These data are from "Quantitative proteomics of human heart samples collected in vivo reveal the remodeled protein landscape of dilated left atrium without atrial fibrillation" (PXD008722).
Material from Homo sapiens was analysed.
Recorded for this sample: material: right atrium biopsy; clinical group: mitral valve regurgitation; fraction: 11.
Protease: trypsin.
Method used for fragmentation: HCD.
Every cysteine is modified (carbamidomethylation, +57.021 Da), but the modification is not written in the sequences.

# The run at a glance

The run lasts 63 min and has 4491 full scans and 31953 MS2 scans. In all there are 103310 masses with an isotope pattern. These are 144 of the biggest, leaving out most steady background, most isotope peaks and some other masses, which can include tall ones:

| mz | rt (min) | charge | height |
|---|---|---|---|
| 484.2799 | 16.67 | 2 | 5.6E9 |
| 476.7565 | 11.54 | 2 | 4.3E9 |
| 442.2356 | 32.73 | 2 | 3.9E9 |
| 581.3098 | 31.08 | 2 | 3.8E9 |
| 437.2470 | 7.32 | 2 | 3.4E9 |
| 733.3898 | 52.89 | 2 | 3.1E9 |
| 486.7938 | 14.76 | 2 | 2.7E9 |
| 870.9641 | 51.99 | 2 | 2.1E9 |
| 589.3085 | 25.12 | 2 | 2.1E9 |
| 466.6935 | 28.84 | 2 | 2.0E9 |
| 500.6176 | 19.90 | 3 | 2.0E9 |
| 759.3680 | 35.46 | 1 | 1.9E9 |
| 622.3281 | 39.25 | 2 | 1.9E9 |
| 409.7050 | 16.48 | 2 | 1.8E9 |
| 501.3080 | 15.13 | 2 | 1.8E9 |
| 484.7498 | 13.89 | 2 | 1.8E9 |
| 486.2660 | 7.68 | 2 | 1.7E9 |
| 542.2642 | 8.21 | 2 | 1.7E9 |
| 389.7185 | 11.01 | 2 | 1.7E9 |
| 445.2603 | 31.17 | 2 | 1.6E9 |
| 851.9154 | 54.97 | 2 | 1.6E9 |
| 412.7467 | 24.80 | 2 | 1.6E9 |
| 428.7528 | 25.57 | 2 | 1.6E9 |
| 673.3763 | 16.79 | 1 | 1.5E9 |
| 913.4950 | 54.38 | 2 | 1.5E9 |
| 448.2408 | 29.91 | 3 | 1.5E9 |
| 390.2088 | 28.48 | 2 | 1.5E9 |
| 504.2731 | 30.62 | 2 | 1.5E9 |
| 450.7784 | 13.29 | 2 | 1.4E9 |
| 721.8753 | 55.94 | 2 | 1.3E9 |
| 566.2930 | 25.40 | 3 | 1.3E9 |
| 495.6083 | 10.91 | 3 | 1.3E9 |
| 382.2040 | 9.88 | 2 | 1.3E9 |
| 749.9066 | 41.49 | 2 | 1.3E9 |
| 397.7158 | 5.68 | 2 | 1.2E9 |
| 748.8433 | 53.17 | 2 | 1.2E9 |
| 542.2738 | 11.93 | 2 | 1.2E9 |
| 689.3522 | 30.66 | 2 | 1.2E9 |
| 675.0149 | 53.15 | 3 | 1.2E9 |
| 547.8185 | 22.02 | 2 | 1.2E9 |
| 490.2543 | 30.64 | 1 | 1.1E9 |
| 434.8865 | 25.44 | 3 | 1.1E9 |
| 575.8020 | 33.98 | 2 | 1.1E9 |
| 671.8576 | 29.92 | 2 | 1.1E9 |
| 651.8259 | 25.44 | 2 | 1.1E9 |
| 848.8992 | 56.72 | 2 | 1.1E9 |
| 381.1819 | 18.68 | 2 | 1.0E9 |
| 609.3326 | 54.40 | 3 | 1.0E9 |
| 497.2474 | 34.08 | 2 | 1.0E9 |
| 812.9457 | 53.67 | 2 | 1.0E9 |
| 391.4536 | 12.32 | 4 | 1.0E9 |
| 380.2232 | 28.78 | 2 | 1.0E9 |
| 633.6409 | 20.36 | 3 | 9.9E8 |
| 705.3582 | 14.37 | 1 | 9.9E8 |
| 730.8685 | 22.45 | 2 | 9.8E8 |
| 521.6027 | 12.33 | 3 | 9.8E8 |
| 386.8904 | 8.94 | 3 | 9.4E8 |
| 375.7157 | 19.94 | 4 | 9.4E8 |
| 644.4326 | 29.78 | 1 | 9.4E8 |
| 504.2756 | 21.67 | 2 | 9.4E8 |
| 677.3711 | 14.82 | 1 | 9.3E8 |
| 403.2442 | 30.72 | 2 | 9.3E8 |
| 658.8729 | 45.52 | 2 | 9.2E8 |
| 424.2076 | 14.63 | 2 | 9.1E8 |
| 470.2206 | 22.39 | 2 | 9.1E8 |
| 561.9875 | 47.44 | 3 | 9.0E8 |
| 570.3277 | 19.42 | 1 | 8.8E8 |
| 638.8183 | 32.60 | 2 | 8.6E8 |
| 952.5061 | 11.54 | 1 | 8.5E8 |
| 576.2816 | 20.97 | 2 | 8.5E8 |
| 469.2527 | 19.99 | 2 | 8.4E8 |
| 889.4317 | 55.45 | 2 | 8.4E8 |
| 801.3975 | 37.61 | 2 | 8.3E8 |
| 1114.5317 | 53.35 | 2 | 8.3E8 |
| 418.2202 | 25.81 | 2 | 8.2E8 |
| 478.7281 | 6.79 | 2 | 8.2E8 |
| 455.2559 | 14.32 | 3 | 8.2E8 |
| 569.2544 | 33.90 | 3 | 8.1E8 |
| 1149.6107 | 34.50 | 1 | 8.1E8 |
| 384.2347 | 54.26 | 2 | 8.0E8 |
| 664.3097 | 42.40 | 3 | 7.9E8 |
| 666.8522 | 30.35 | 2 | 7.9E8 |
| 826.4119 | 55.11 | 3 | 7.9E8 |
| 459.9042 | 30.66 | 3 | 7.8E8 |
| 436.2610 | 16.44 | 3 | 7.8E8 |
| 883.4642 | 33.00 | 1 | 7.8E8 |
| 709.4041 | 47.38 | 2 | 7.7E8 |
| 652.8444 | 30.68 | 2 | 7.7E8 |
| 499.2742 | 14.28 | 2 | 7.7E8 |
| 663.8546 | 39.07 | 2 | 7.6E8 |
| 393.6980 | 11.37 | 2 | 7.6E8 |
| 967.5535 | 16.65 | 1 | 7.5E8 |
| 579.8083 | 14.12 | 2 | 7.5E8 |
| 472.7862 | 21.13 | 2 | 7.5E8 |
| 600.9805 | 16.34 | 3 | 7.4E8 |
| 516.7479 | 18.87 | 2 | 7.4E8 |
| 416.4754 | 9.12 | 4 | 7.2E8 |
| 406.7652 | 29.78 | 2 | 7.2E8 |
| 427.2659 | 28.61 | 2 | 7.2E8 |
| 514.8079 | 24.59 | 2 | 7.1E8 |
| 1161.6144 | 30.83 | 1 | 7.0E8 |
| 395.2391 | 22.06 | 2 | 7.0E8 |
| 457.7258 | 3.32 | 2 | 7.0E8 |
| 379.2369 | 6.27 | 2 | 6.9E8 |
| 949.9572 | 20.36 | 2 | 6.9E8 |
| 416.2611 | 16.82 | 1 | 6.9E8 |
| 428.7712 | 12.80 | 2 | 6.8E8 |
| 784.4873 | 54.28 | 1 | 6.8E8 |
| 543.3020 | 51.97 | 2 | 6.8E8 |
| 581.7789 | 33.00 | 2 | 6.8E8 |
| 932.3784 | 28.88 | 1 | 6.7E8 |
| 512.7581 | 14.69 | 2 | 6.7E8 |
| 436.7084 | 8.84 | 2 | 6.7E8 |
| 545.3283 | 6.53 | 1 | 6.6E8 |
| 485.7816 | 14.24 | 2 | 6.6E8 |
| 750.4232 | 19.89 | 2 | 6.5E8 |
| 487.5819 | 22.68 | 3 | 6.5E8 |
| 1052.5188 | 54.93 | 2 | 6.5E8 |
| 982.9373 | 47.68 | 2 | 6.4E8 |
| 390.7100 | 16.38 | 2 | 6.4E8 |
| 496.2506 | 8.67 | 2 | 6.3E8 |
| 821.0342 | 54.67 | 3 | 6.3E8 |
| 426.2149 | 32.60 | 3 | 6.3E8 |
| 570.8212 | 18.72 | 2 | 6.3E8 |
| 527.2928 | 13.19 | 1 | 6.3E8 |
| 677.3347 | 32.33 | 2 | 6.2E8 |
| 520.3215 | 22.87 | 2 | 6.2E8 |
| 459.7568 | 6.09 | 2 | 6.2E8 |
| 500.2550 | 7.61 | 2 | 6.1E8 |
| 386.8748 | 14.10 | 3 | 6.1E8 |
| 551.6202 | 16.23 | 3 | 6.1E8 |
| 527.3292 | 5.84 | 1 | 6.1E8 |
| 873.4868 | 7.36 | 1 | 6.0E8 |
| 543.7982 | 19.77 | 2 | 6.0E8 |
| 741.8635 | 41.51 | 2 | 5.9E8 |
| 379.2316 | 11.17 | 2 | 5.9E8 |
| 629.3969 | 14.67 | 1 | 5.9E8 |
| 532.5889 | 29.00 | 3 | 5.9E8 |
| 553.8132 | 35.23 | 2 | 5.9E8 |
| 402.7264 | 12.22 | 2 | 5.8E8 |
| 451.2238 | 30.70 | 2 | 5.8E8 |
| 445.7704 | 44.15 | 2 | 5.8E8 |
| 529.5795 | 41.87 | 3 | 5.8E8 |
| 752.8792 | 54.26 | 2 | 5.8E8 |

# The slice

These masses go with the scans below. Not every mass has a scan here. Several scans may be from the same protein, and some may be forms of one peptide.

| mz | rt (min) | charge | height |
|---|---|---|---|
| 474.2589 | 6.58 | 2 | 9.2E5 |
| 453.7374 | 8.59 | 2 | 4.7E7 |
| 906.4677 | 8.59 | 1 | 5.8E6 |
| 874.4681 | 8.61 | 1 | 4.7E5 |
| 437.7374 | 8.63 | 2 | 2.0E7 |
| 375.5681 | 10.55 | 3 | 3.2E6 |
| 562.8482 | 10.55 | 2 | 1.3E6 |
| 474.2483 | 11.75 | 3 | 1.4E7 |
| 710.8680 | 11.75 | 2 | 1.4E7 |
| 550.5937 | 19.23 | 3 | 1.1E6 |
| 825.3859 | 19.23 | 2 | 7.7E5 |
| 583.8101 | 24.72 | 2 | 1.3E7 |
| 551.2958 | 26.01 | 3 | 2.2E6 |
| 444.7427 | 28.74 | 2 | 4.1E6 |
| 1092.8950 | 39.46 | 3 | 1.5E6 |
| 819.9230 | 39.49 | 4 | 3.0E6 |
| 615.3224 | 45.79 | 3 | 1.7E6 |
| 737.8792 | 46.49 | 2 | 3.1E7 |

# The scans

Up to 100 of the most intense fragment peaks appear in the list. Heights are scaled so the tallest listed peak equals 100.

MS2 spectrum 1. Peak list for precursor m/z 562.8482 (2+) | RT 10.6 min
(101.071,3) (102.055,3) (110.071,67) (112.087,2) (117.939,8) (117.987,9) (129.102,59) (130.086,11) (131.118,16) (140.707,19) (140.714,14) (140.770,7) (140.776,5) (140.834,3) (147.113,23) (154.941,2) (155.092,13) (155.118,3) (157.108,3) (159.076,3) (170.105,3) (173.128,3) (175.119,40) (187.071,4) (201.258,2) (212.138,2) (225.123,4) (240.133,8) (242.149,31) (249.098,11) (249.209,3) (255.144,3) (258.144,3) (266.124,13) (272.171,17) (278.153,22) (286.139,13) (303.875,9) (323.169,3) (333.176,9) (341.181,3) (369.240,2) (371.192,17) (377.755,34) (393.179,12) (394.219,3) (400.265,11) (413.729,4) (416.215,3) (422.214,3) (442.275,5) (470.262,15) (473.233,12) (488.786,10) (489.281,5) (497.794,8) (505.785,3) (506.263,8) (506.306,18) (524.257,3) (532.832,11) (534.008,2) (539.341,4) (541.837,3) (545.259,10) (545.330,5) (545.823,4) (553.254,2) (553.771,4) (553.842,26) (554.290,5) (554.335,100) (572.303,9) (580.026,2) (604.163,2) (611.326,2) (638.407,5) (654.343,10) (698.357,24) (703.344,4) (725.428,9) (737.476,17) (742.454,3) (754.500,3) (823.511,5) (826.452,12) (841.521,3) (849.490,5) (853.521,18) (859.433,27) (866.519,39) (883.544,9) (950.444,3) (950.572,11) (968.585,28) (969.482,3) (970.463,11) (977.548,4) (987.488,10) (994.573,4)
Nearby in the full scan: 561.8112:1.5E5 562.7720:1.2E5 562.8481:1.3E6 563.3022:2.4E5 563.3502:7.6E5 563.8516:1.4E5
First choice: LQEVVRKPR
P(correct): 0.99
From: Vacuolar protein sorting-associated protein 37C (VPS37C, A5D8V6)
Labelled peaks:
175.119,y(1)
272.171,y(2)
400.265,y(3)
754.500,y(6)
377.755,y(6)^2
883.544,y(7)
442.275,y(7)^2
506.306,y(8)^2
242.149,b(2)
371.192,b(3)
470.262,b(4)
725.428,b(6)
853.521,b(7)
950.572,b(8)
157.108,y(1)-18
255.144,y(2)-17
539.341,y(4)-17
638.407,y(5)-17
737.476,y(6)-17
369.240,y(6)-17^2
866.519,y(7)-17
994.573,y(8)-17
497.794,y(8)-17^2
225.123,b(2)-17
553.842,precursor-18^2
554.335,precursor-17^2
101.071,immonium Q
102.055,immonium E
112.087,immonium R-17

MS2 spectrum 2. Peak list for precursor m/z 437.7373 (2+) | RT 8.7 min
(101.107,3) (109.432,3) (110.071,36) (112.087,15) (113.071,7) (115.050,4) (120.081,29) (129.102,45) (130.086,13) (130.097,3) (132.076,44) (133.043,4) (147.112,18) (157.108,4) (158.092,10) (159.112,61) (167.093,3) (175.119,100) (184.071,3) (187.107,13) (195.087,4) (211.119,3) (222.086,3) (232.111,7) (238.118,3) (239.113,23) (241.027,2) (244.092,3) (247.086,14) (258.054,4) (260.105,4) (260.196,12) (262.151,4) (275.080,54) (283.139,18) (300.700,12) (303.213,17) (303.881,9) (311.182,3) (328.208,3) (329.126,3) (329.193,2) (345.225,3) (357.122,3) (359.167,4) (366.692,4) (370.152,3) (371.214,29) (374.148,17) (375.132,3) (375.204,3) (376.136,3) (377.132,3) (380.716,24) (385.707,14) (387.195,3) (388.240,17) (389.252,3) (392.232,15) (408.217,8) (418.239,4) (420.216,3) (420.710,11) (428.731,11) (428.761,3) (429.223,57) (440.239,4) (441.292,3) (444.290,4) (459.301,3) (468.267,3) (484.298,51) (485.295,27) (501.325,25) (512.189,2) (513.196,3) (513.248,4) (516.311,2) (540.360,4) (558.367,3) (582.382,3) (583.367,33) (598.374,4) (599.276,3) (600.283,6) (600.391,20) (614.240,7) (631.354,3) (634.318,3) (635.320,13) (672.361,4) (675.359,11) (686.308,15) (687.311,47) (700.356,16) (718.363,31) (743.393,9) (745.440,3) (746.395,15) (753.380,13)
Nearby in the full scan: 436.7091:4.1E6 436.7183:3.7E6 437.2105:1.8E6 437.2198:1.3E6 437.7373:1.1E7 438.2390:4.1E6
First choice: NCVIGRR
P(correct): 0.99
From: Dynactin subunit 5 (DCTN5, Q9BTE1)
Labelled peaks:
175.119,y(1)
388.240,y(3)
501.325,y(4)
600.391,y(5)
300.700,y(5)^2
380.716,y(6)^2
275.080,b(2)
374.148,b(3)
700.356,b(6)
157.108,y(1)-18
158.092,y(1)-17
371.214,y(3)-17
484.298,y(4)-17
583.367,y(5)-17
743.393,y(6)-17
258.054,b(2)-17
357.122,b(3)-17
247.086,a(2)
672.361,a(6)
428.731,precursor-18^2
429.223,precursor-17^2
232.111,internal-CV-28
260.105,internal-CV
112.087,immonium R-17
133.043,immonium C(cam)

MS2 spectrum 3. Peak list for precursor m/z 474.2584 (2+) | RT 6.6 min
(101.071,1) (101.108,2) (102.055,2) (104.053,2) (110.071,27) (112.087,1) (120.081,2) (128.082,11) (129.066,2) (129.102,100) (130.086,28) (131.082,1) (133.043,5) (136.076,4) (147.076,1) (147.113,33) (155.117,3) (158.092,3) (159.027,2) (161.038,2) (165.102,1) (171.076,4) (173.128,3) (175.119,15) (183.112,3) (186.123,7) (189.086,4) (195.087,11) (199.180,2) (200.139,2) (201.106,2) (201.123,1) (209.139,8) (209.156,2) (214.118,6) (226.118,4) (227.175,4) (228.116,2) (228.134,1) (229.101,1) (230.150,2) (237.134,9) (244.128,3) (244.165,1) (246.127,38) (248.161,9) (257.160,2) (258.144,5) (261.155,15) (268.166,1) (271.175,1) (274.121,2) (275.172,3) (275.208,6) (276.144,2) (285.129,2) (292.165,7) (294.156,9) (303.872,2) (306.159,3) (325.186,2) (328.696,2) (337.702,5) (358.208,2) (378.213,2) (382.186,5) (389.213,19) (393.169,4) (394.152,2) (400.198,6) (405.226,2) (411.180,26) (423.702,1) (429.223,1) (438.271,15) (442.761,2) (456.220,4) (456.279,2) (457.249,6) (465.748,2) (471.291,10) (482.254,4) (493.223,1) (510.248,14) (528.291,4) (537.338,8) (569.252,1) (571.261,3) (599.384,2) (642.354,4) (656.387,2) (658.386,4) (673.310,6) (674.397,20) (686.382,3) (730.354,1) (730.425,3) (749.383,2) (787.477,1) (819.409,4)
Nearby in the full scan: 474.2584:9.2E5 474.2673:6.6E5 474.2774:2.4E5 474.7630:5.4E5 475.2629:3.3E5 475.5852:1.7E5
First choice: CIHVYKK
P(correct): 0.99
From: Large ribosomal subunit protein uL14m (MRPL14, Q6P1L8)
Labelled peaks:
147.113,y(1)
275.208,y(2)
438.271,y(3)
537.338,y(4)
674.397,y(5)
337.702,y(5)^2
787.477,y(6)
274.121,b(2)
411.180,b(3)
510.248,b(4)
673.310,b(5)
129.102,y(1)-18
130.086,y(1)-17
393.169,b(3)-18
133.043,a(1)
246.127,a(2)
482.254,a(4)
465.748,precursor-17^2
400.198,internal-HVY
528.291,internal-HVYK
101.108,immonium K
110.071,immonium H
136.076,immonium Y

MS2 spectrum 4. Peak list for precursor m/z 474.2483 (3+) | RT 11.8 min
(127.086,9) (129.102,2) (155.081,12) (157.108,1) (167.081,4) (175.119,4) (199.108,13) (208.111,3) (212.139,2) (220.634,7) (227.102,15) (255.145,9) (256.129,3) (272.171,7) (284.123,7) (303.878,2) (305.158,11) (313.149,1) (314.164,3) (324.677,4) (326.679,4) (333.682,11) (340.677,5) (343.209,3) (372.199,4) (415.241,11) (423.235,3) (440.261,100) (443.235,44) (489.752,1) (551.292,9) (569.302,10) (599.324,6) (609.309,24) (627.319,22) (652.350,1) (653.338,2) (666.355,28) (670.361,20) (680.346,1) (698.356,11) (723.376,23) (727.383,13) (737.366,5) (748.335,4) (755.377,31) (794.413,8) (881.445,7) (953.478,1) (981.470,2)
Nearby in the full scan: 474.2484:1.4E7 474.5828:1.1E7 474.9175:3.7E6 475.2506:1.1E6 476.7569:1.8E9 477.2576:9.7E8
First choice: RASGAPSAGPEPAPR
P(correct): 0.99
From: Perilipin-1 (PLIN1, O60240)
Labelled peaks:
175.119,y(1)
272.171,y(2)
343.209,y(3)
440.261,y(4)
220.634,y(4)^2
569.302,y(5)
666.355,y(6)
333.682,y(6)^2
723.376,y(7)
794.413,y(8)
881.445,y(9)
489.752,y(10)^2
372.199,b(4)
443.235,b(5)
627.319,b(7)
314.164,b(7)^2
698.356,b(8)
755.377,b(9)
981.470,b(11)
157.108,y(1)-18
255.145,y(2)-17
423.235,y(4)-17
551.292,y(5)-18
324.677,y(6)-18^2
609.309,b(7)-18
305.158,b(7)-18^2
680.346,b(8)-18
340.677,b(8)-18^2
737.366,b(9)-18
415.241,a(5)
599.324,a(7)
670.361,a(8)
727.383,a(9)
953.478,a(11)
127.086,internal-GP-28
155.081,internal-GP
199.108,internal-PE-28
227.102,internal-PE
256.129,internal-APS
284.123,internal-GPE
313.149,internal-SGAP

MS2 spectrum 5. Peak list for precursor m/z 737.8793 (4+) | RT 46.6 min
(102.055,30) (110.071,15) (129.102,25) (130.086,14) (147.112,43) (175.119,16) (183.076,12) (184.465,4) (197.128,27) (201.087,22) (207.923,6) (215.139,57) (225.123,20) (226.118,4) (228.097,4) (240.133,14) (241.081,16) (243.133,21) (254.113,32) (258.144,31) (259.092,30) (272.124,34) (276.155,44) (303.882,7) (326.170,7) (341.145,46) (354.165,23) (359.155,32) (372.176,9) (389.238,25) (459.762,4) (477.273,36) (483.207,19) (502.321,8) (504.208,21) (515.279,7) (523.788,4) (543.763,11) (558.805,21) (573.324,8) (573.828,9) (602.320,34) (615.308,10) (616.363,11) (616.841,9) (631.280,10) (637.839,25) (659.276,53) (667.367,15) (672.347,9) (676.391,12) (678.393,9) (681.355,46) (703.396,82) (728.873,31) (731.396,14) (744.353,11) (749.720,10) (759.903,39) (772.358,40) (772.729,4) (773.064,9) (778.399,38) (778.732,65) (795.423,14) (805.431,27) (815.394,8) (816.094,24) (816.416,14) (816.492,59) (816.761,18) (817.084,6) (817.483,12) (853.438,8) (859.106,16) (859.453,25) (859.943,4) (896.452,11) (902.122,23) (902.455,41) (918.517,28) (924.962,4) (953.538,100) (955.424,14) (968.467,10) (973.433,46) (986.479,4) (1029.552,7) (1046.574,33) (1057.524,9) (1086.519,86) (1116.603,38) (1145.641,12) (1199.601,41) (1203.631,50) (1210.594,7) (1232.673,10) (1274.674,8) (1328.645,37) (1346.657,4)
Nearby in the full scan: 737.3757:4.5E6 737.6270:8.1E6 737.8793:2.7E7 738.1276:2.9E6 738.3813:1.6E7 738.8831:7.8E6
First choice: no reliable match

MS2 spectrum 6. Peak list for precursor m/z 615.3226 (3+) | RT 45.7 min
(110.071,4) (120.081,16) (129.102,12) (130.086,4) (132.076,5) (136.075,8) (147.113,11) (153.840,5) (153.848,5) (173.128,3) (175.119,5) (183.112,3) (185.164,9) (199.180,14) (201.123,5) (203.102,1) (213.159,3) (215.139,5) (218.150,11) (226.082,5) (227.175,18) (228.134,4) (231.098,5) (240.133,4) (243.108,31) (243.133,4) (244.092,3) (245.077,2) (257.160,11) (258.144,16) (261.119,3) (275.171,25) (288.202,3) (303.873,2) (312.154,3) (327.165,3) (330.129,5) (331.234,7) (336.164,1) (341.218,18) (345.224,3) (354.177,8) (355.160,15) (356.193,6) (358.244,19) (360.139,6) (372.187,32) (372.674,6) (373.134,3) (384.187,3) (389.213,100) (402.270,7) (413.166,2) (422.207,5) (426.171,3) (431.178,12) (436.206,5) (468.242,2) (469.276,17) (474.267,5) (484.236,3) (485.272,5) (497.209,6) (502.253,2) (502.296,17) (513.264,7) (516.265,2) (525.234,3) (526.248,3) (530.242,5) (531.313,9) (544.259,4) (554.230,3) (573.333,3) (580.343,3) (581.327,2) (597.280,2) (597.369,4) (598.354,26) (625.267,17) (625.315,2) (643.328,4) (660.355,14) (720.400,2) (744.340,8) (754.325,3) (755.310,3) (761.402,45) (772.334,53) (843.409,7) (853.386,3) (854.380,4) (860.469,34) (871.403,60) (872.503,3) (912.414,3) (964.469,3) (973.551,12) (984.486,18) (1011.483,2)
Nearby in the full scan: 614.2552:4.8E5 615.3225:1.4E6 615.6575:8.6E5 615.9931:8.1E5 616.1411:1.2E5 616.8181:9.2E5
First choice: NSSHAGAFVIVTEEAIAK
P(correct): 0.99
From: Alanine--tRNA ligase, cytoplasmic (AARS1, P49588)
Labelled peaks:
147.113,y(1)
218.150,y(2)
331.234,y(3)
402.270,y(4)
531.313,y(5)
660.355,y(6)
761.402,y(7)
860.469,y(8)
973.551,y(9)
426.171,b(4)
497.209,b(5)
554.230,b(6)
625.267,b(7)
772.334,b(8)
871.403,b(9)
436.206,b(9)^2
984.486,b(10)
129.102,y(1)-18
130.086,y(1)-17
201.123,y(2)-17
643.328,y(6)-17
754.325,b(8)-18
755.310,b(8)-17
853.386,b(9)-18
854.380,b(9)-17
484.236,b(10)-17^2
261.119,a(3)
744.340,a(8)
843.409,a(9)
330.129,internal-EEA
360.139,internal-TEE
431.178,internal-TEEA
110.071,immonium H
120.081,immonium F

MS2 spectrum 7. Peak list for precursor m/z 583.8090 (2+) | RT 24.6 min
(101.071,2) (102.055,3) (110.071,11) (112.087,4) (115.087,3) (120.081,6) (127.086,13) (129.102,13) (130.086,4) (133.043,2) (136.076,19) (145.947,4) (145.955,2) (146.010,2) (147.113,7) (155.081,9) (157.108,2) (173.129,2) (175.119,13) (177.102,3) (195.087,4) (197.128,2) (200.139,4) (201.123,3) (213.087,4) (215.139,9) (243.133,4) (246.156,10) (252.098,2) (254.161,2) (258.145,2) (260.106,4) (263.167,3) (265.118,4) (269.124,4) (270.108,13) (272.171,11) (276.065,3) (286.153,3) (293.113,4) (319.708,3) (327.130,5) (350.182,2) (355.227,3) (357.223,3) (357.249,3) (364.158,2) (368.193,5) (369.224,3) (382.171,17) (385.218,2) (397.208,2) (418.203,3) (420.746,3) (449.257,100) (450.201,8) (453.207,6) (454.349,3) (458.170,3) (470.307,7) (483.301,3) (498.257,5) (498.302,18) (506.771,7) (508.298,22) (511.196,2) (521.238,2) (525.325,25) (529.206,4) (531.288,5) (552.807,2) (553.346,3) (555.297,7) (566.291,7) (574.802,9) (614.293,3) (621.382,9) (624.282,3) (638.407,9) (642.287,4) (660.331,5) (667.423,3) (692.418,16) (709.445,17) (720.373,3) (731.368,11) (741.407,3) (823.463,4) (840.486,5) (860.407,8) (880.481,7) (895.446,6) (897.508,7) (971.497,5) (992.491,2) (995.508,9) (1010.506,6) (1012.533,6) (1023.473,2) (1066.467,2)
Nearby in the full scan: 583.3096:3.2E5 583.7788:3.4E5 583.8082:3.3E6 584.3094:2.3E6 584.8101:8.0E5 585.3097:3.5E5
First choice: GPDGMALPRPR
P(correct): 0.99
From: Major vault protein (MVP, Q14764)
Labelled peaks:
175.119,y(1)
272.171,y(2)
525.325,y(4)
638.407,y(5)
319.708,y(5)^2
709.445,y(6)
355.227,y(6)^2
840.486,y(7)
420.746,y(7)^2
897.508,y(8)
449.257,y(8)^2
1012.533,y(9)
506.771,y(9)^2
555.297,y(10)^2
155.081,b(2)
270.108,b(3)
327.130,b(4)
458.170,b(5)
529.206,b(6)
642.287,b(7)
895.446,b(9)
992.491,b(10)
157.108,y(1)-18
254.161,y(2)-18
508.298,y(4)-17
621.382,y(5)-17
692.418,y(6)-17
823.463,y(7)-17
880.481,y(8)-17
995.508,y(9)-17
498.257,y(9)-17^2
252.098,b(3)-18
511.196,b(6)-18
624.282,b(7)-18
127.086,a(2)
614.293,a(7)
574.802,precursor-18^2
213.087,internal-PD
260.106,internal-GMA
112.087,immonium R-17
Further peaks fit a co-eluting peptide: AAYEAELGDAR, charge 2, m/z 583.28; its peaks: y(2) 246.156, y(4) 418.203, y(5) 531.288, y(6) 660.331, y(7) 731.368, y(8) 860.407, y(9) 1023.473

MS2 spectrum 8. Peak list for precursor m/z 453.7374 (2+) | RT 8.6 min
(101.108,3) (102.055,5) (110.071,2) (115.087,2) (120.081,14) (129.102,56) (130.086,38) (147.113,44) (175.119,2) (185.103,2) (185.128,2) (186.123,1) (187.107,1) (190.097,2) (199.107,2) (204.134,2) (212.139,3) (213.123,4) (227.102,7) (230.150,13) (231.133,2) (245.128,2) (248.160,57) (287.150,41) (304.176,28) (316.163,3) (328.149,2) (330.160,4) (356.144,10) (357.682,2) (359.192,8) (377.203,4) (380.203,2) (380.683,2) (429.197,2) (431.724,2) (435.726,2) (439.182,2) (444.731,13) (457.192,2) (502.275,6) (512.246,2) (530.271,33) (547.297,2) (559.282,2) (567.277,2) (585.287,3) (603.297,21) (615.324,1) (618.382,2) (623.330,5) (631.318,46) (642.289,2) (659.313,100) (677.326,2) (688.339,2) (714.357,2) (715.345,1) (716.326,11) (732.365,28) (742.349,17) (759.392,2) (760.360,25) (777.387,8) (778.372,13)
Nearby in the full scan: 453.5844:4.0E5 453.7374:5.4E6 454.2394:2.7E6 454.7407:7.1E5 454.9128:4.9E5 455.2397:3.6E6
First choice: FRPEETK
P(correct): 0.99
From: Large ribosomal subunit protein uL2m (MRPL2, Q5T653)
Labelled peaks:
147.113,y(1)
248.160,y(2)
377.203,y(3)
603.297,y(5)
759.392,y(6)
380.203,y(6)^2
304.176,b(2)
530.271,b(4)
659.313,b(5)
330.160,b(5)^2
760.360,b(6)
380.683,b(6)^2
129.102,y(1)-18
130.086,y(1)-17
230.150,y(2)-18
231.133,y(2)-17
359.192,y(3)-18
585.287,y(5)-18
287.150,b(2)-17
642.289,b(5)-17
742.349,b(6)-18
502.275,a(4)
631.318,a(5)
732.365,a(6)
444.731,precursor-18^2
199.107,internal-PE-28
227.102,internal-PE
356.144,internal-PEE
457.192,internal-PEET
512.246,internal-RPEE
101.108,immonium K
102.055,immonium E
120.081,immonium F

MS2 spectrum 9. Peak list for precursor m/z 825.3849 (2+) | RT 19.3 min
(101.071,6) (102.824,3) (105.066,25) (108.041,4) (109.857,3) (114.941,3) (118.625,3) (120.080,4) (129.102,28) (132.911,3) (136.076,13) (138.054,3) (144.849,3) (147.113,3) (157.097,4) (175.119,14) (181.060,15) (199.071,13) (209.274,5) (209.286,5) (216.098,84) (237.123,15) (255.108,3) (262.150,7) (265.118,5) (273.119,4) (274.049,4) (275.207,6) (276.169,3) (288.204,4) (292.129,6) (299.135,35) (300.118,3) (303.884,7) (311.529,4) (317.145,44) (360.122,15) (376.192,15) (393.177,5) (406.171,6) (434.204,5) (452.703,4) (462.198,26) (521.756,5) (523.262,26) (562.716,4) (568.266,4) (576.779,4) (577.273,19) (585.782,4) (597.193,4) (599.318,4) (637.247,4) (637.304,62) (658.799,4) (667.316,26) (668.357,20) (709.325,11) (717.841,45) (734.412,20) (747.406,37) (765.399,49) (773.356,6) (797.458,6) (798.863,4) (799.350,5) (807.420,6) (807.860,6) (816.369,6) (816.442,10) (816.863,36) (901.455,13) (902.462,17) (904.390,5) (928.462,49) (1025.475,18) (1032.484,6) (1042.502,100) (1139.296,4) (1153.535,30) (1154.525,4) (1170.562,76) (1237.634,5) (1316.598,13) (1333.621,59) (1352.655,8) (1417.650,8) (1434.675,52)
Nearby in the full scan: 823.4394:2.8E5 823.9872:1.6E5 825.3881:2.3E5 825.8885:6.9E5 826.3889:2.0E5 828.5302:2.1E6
First choice: SQTYQNYKNFNSR
P(correct): 0.99
From: Isoform Short of Spectrin beta chain, non-erythrocytic 1 (SPTBN1, Q01082-2) (or a close relative)
Labelled peaks:
175.119,y(1)
262.150,y(2)
376.192,y(3)
523.262,y(4)
637.304,y(5)
765.399,y(6)
928.462,y(7)
1042.502,y(8)
521.756,y(8)^2
1170.562,y(9)
585.782,y(9)^2
1333.621,y(10)
667.316,y(10)^2
1434.675,y(11)
717.841,y(11)^2
216.098,b(2)
317.145,b(3)
1025.475,y(8)-17
1153.535,y(9)-17
576.779,y(9)-18^2
577.273,y(9)-17^2
1316.598,y(10)-17
658.799,y(10)-17^2
1417.650,y(11)-17
709.325,y(11)-17^2
773.356,y(12)-17^2
199.071,b(2)-17
299.135,b(3)-18
300.118,b(3)-17
462.198,b(4)-18
237.123,internal-TY-28
265.118,internal-TY
292.129,internal-YQ
393.177,internal-QTY
406.171,internal-YQN
101.071,immonium Q
120.080,immonium F
136.076,immonium Y

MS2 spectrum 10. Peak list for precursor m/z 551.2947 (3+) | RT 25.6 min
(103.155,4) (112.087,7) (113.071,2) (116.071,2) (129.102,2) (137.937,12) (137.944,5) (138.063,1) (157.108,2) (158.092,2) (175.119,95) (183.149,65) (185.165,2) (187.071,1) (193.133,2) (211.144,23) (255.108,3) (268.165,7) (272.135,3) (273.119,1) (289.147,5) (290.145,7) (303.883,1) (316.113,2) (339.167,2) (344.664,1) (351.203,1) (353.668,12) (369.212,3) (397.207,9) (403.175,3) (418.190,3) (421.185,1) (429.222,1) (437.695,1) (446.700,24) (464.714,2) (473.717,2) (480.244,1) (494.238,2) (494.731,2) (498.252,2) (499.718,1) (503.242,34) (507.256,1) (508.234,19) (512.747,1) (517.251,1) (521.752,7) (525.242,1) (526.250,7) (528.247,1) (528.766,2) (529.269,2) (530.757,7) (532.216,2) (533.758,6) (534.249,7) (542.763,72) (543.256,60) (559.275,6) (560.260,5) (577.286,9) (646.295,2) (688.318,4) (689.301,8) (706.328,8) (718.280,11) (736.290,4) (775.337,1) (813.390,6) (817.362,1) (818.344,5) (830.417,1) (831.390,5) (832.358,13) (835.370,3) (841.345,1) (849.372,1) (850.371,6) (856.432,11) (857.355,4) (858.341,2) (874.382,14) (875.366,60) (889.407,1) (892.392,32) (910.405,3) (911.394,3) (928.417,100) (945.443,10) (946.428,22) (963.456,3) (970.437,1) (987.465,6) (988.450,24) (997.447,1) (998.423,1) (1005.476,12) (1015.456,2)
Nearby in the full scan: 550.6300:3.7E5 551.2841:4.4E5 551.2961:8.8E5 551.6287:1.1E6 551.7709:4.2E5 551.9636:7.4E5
First choice: not identified

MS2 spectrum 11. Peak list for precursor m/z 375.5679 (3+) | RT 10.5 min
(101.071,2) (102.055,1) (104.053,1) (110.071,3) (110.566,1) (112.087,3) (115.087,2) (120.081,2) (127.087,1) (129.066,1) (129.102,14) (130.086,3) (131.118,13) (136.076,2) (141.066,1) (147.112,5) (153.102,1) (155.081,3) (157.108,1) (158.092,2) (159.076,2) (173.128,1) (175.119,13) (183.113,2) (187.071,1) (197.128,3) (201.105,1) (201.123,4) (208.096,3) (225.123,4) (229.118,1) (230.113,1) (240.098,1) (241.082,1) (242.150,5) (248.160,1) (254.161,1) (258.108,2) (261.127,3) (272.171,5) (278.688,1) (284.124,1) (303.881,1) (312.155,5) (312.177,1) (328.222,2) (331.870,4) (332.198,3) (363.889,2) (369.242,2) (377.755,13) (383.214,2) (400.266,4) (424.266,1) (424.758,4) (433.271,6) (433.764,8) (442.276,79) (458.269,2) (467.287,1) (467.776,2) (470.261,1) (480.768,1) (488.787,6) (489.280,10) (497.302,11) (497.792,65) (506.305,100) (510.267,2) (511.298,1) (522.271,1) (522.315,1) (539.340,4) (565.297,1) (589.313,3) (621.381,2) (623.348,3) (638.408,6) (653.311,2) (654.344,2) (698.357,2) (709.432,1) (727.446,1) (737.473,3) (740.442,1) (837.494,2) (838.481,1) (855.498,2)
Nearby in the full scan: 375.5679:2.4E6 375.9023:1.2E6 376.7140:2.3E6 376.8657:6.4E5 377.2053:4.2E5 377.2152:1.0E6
The same neutral mass as scan 1, at another charge and at about the same time. Shared peaks include scan 1's b(2), b(4), y(1), y(2), y(3), y(6)^2, y(7)^2 and y(8)^2.
First choice: LQEVVRKPR
P(correct): 0.99
From: Vacuolar protein sorting-associated protein 37C (VPS37C, A5D8V6)
Labelled peaks:
175.119,y(1)
272.171,y(2)
400.266,y(3)
278.688,y(4)^2
328.222,y(5)^2
377.755,y(6)^2
442.276,y(7)^2
506.305,y(8)^2
242.150,b(2)
470.261,b(4)
157.108,y(1)-18
158.092,y(1)-17
254.161,y(2)-18
539.340,y(4)-17
638.408,y(5)-17
737.473,y(6)-17
369.242,y(6)-17^2
433.271,y(7)-18^2
433.764,y(7)-17^2
497.302,y(8)-18^2
497.792,y(8)-17^2
225.123,b(2)-17
201.123,internal-EV-28
229.118,internal-EV
230.113,internal-QE-28
240.098,internal-QE-18
258.108,internal-QE
101.071,immonium Q
102.055,immonium E
112.087,immonium R-17

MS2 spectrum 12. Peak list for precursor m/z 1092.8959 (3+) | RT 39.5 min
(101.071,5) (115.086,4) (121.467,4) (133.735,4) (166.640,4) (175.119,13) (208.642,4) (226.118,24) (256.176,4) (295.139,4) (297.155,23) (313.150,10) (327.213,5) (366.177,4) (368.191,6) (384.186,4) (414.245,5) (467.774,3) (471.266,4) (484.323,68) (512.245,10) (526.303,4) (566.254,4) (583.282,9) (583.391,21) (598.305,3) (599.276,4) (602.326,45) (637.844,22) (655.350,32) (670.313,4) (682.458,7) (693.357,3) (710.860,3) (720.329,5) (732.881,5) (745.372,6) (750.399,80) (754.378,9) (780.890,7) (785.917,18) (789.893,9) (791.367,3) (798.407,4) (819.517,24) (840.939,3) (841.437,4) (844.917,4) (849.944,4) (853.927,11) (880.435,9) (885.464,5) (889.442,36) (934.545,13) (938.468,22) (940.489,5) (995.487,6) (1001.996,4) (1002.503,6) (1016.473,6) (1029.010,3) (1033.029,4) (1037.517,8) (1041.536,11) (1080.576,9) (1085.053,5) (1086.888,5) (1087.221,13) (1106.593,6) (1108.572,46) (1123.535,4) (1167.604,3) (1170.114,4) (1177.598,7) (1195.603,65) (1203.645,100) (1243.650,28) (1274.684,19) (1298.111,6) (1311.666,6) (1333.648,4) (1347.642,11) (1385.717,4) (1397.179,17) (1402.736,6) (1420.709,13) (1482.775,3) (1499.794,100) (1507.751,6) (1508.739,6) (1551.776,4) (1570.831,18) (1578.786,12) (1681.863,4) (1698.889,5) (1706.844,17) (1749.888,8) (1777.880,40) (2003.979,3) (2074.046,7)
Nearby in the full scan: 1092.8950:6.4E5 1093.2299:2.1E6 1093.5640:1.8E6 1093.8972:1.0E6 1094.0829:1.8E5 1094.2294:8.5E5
First choice: RVASGPSPGEGISPQSAQAPQAPGDN(deam)HVVPVLR
P(correct): 0.99
From: Major vault protein (MVP, Q14764)
Labelled peaks:
175.119,y(1)
484.323,y(4)
583.391,y(5)
682.458,y(6)
819.517,y(7)
934.545,y(8)
467.774,y(8)^2
1106.593,y(10)
1203.645,y(11)
602.326,y(11)^2
1274.684,y(12)
637.844,y(12)^2
1402.736,y(13)
1499.794,y(14)
750.399,y(14)^2
1570.831,y(15)
785.917,y(15)^2
1698.889,y(16)
849.944,y(16)^2
885.464,y(17)^2
1041.536,y(20)^2
1085.053,y(21)^2
1170.114,y(23)^2
1311.666,y(26)^2
256.176,b(2)
327.213,b(3)
414.245,b(4)
471.266,b(5)
655.350,b(7)
938.468,b(10)
995.487,b(11)
1108.572,b(12)
1195.603,b(13)
598.305,b(13)^2
1420.709,b(15)
710.860,b(15)^2
1507.751,b(16)
754.378,b(16)^2
1578.786,b(17)
789.893,b(17)^2
1706.844,b(18)
853.927,b(18)^2
1777.880,b(19)
889.442,b(19)^2
1001.996,b(21)^2
1037.517,b(22)^2
1298.111,b(27)^2
1347.642,b(28)^2
1397.179,b(29)^2
1551.776,b(32)^2
1385.717,y(13)-17
693.357,y(13)-17^2
1482.775,y(14)-17
1681.863,y(16)-17
840.939,y(16)-18^2
841.437,y(16)-17^2
1033.029,y(20)-17^2
368.191,b(8)-17^2
1177.598,b(13)-18
745.372,b(16)-18^2
780.890,b(17)-18^2
844.917,b(18)-18^2
880.435,b(19)-18^2
1029.010,b(22)-17^2
1080.576,a(12)
1167.604,a(13)
1749.888,a(19)
1086.888,precursor-18^3
1087.221,precursor-17^3
226.118,internal-PQ
295.139,internal-SPQ-18
297.155,internal-QAP
313.150,internal-SPQ
384.186,internal-PQSA
512.245,internal-PQSAQ
566.254,internal-PQAPGD
583.282,internal-PQSAQA
101.071,immonium Q
1002.503,b(21)^2 iso1

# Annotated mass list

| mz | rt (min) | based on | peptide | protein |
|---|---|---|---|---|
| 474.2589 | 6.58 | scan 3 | CIHVYKK | MRPL14 |
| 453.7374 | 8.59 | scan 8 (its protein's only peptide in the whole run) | FRPEETK | MRPL2 (rests on one peptide) |
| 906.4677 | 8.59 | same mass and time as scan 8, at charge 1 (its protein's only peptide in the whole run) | FRPEETK | MRPL2 (rests on one peptide) |
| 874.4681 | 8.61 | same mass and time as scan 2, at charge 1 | NCVIGRR | DCTN5 |
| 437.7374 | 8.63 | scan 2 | NCVIGRR | DCTN5 |
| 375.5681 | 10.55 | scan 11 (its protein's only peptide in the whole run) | LQEVVRKPR | VPS37C (rests on one peptide) |
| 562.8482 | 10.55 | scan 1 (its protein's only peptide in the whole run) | LQEVVRKPR | VPS37C (rests on one peptide) |
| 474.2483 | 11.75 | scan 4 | RASGAPSAGPEPAPR | PLIN1 |
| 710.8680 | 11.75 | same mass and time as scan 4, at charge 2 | RASGAPSAGPEPAPR | PLIN1 |
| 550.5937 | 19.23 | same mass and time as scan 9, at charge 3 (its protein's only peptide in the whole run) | SQTYQNYKNFNSR | SPTBN1 (or a close relative) (rests on one peptide) |
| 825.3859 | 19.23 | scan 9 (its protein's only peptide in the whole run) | SQTYQNYKNFNSR | SPTBN1 (or a close relative) (rests on one peptide) |
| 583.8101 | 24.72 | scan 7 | GPDGMALPRPR | MVP |
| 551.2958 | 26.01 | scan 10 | unknown | - |
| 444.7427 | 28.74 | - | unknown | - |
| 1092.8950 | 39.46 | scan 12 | RVASGPSPGEGISPQSAQAPQAPGDN(deam)HVVPVLR | MVP |
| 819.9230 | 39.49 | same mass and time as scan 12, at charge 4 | RVASGPSPGEGISPQSAQAPQAPGDN(deam)HVVPVLR | MVP |
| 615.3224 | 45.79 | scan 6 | NSSHAGAFVIVTEEAIAK | AARS1 |
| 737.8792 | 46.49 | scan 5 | unknown | - |

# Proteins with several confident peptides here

- Scans 7 and 12: 2 peptides of Major vault protein (MVP, Q14764). These scans cover residues 613-623 and 861-893 of its 893 residues.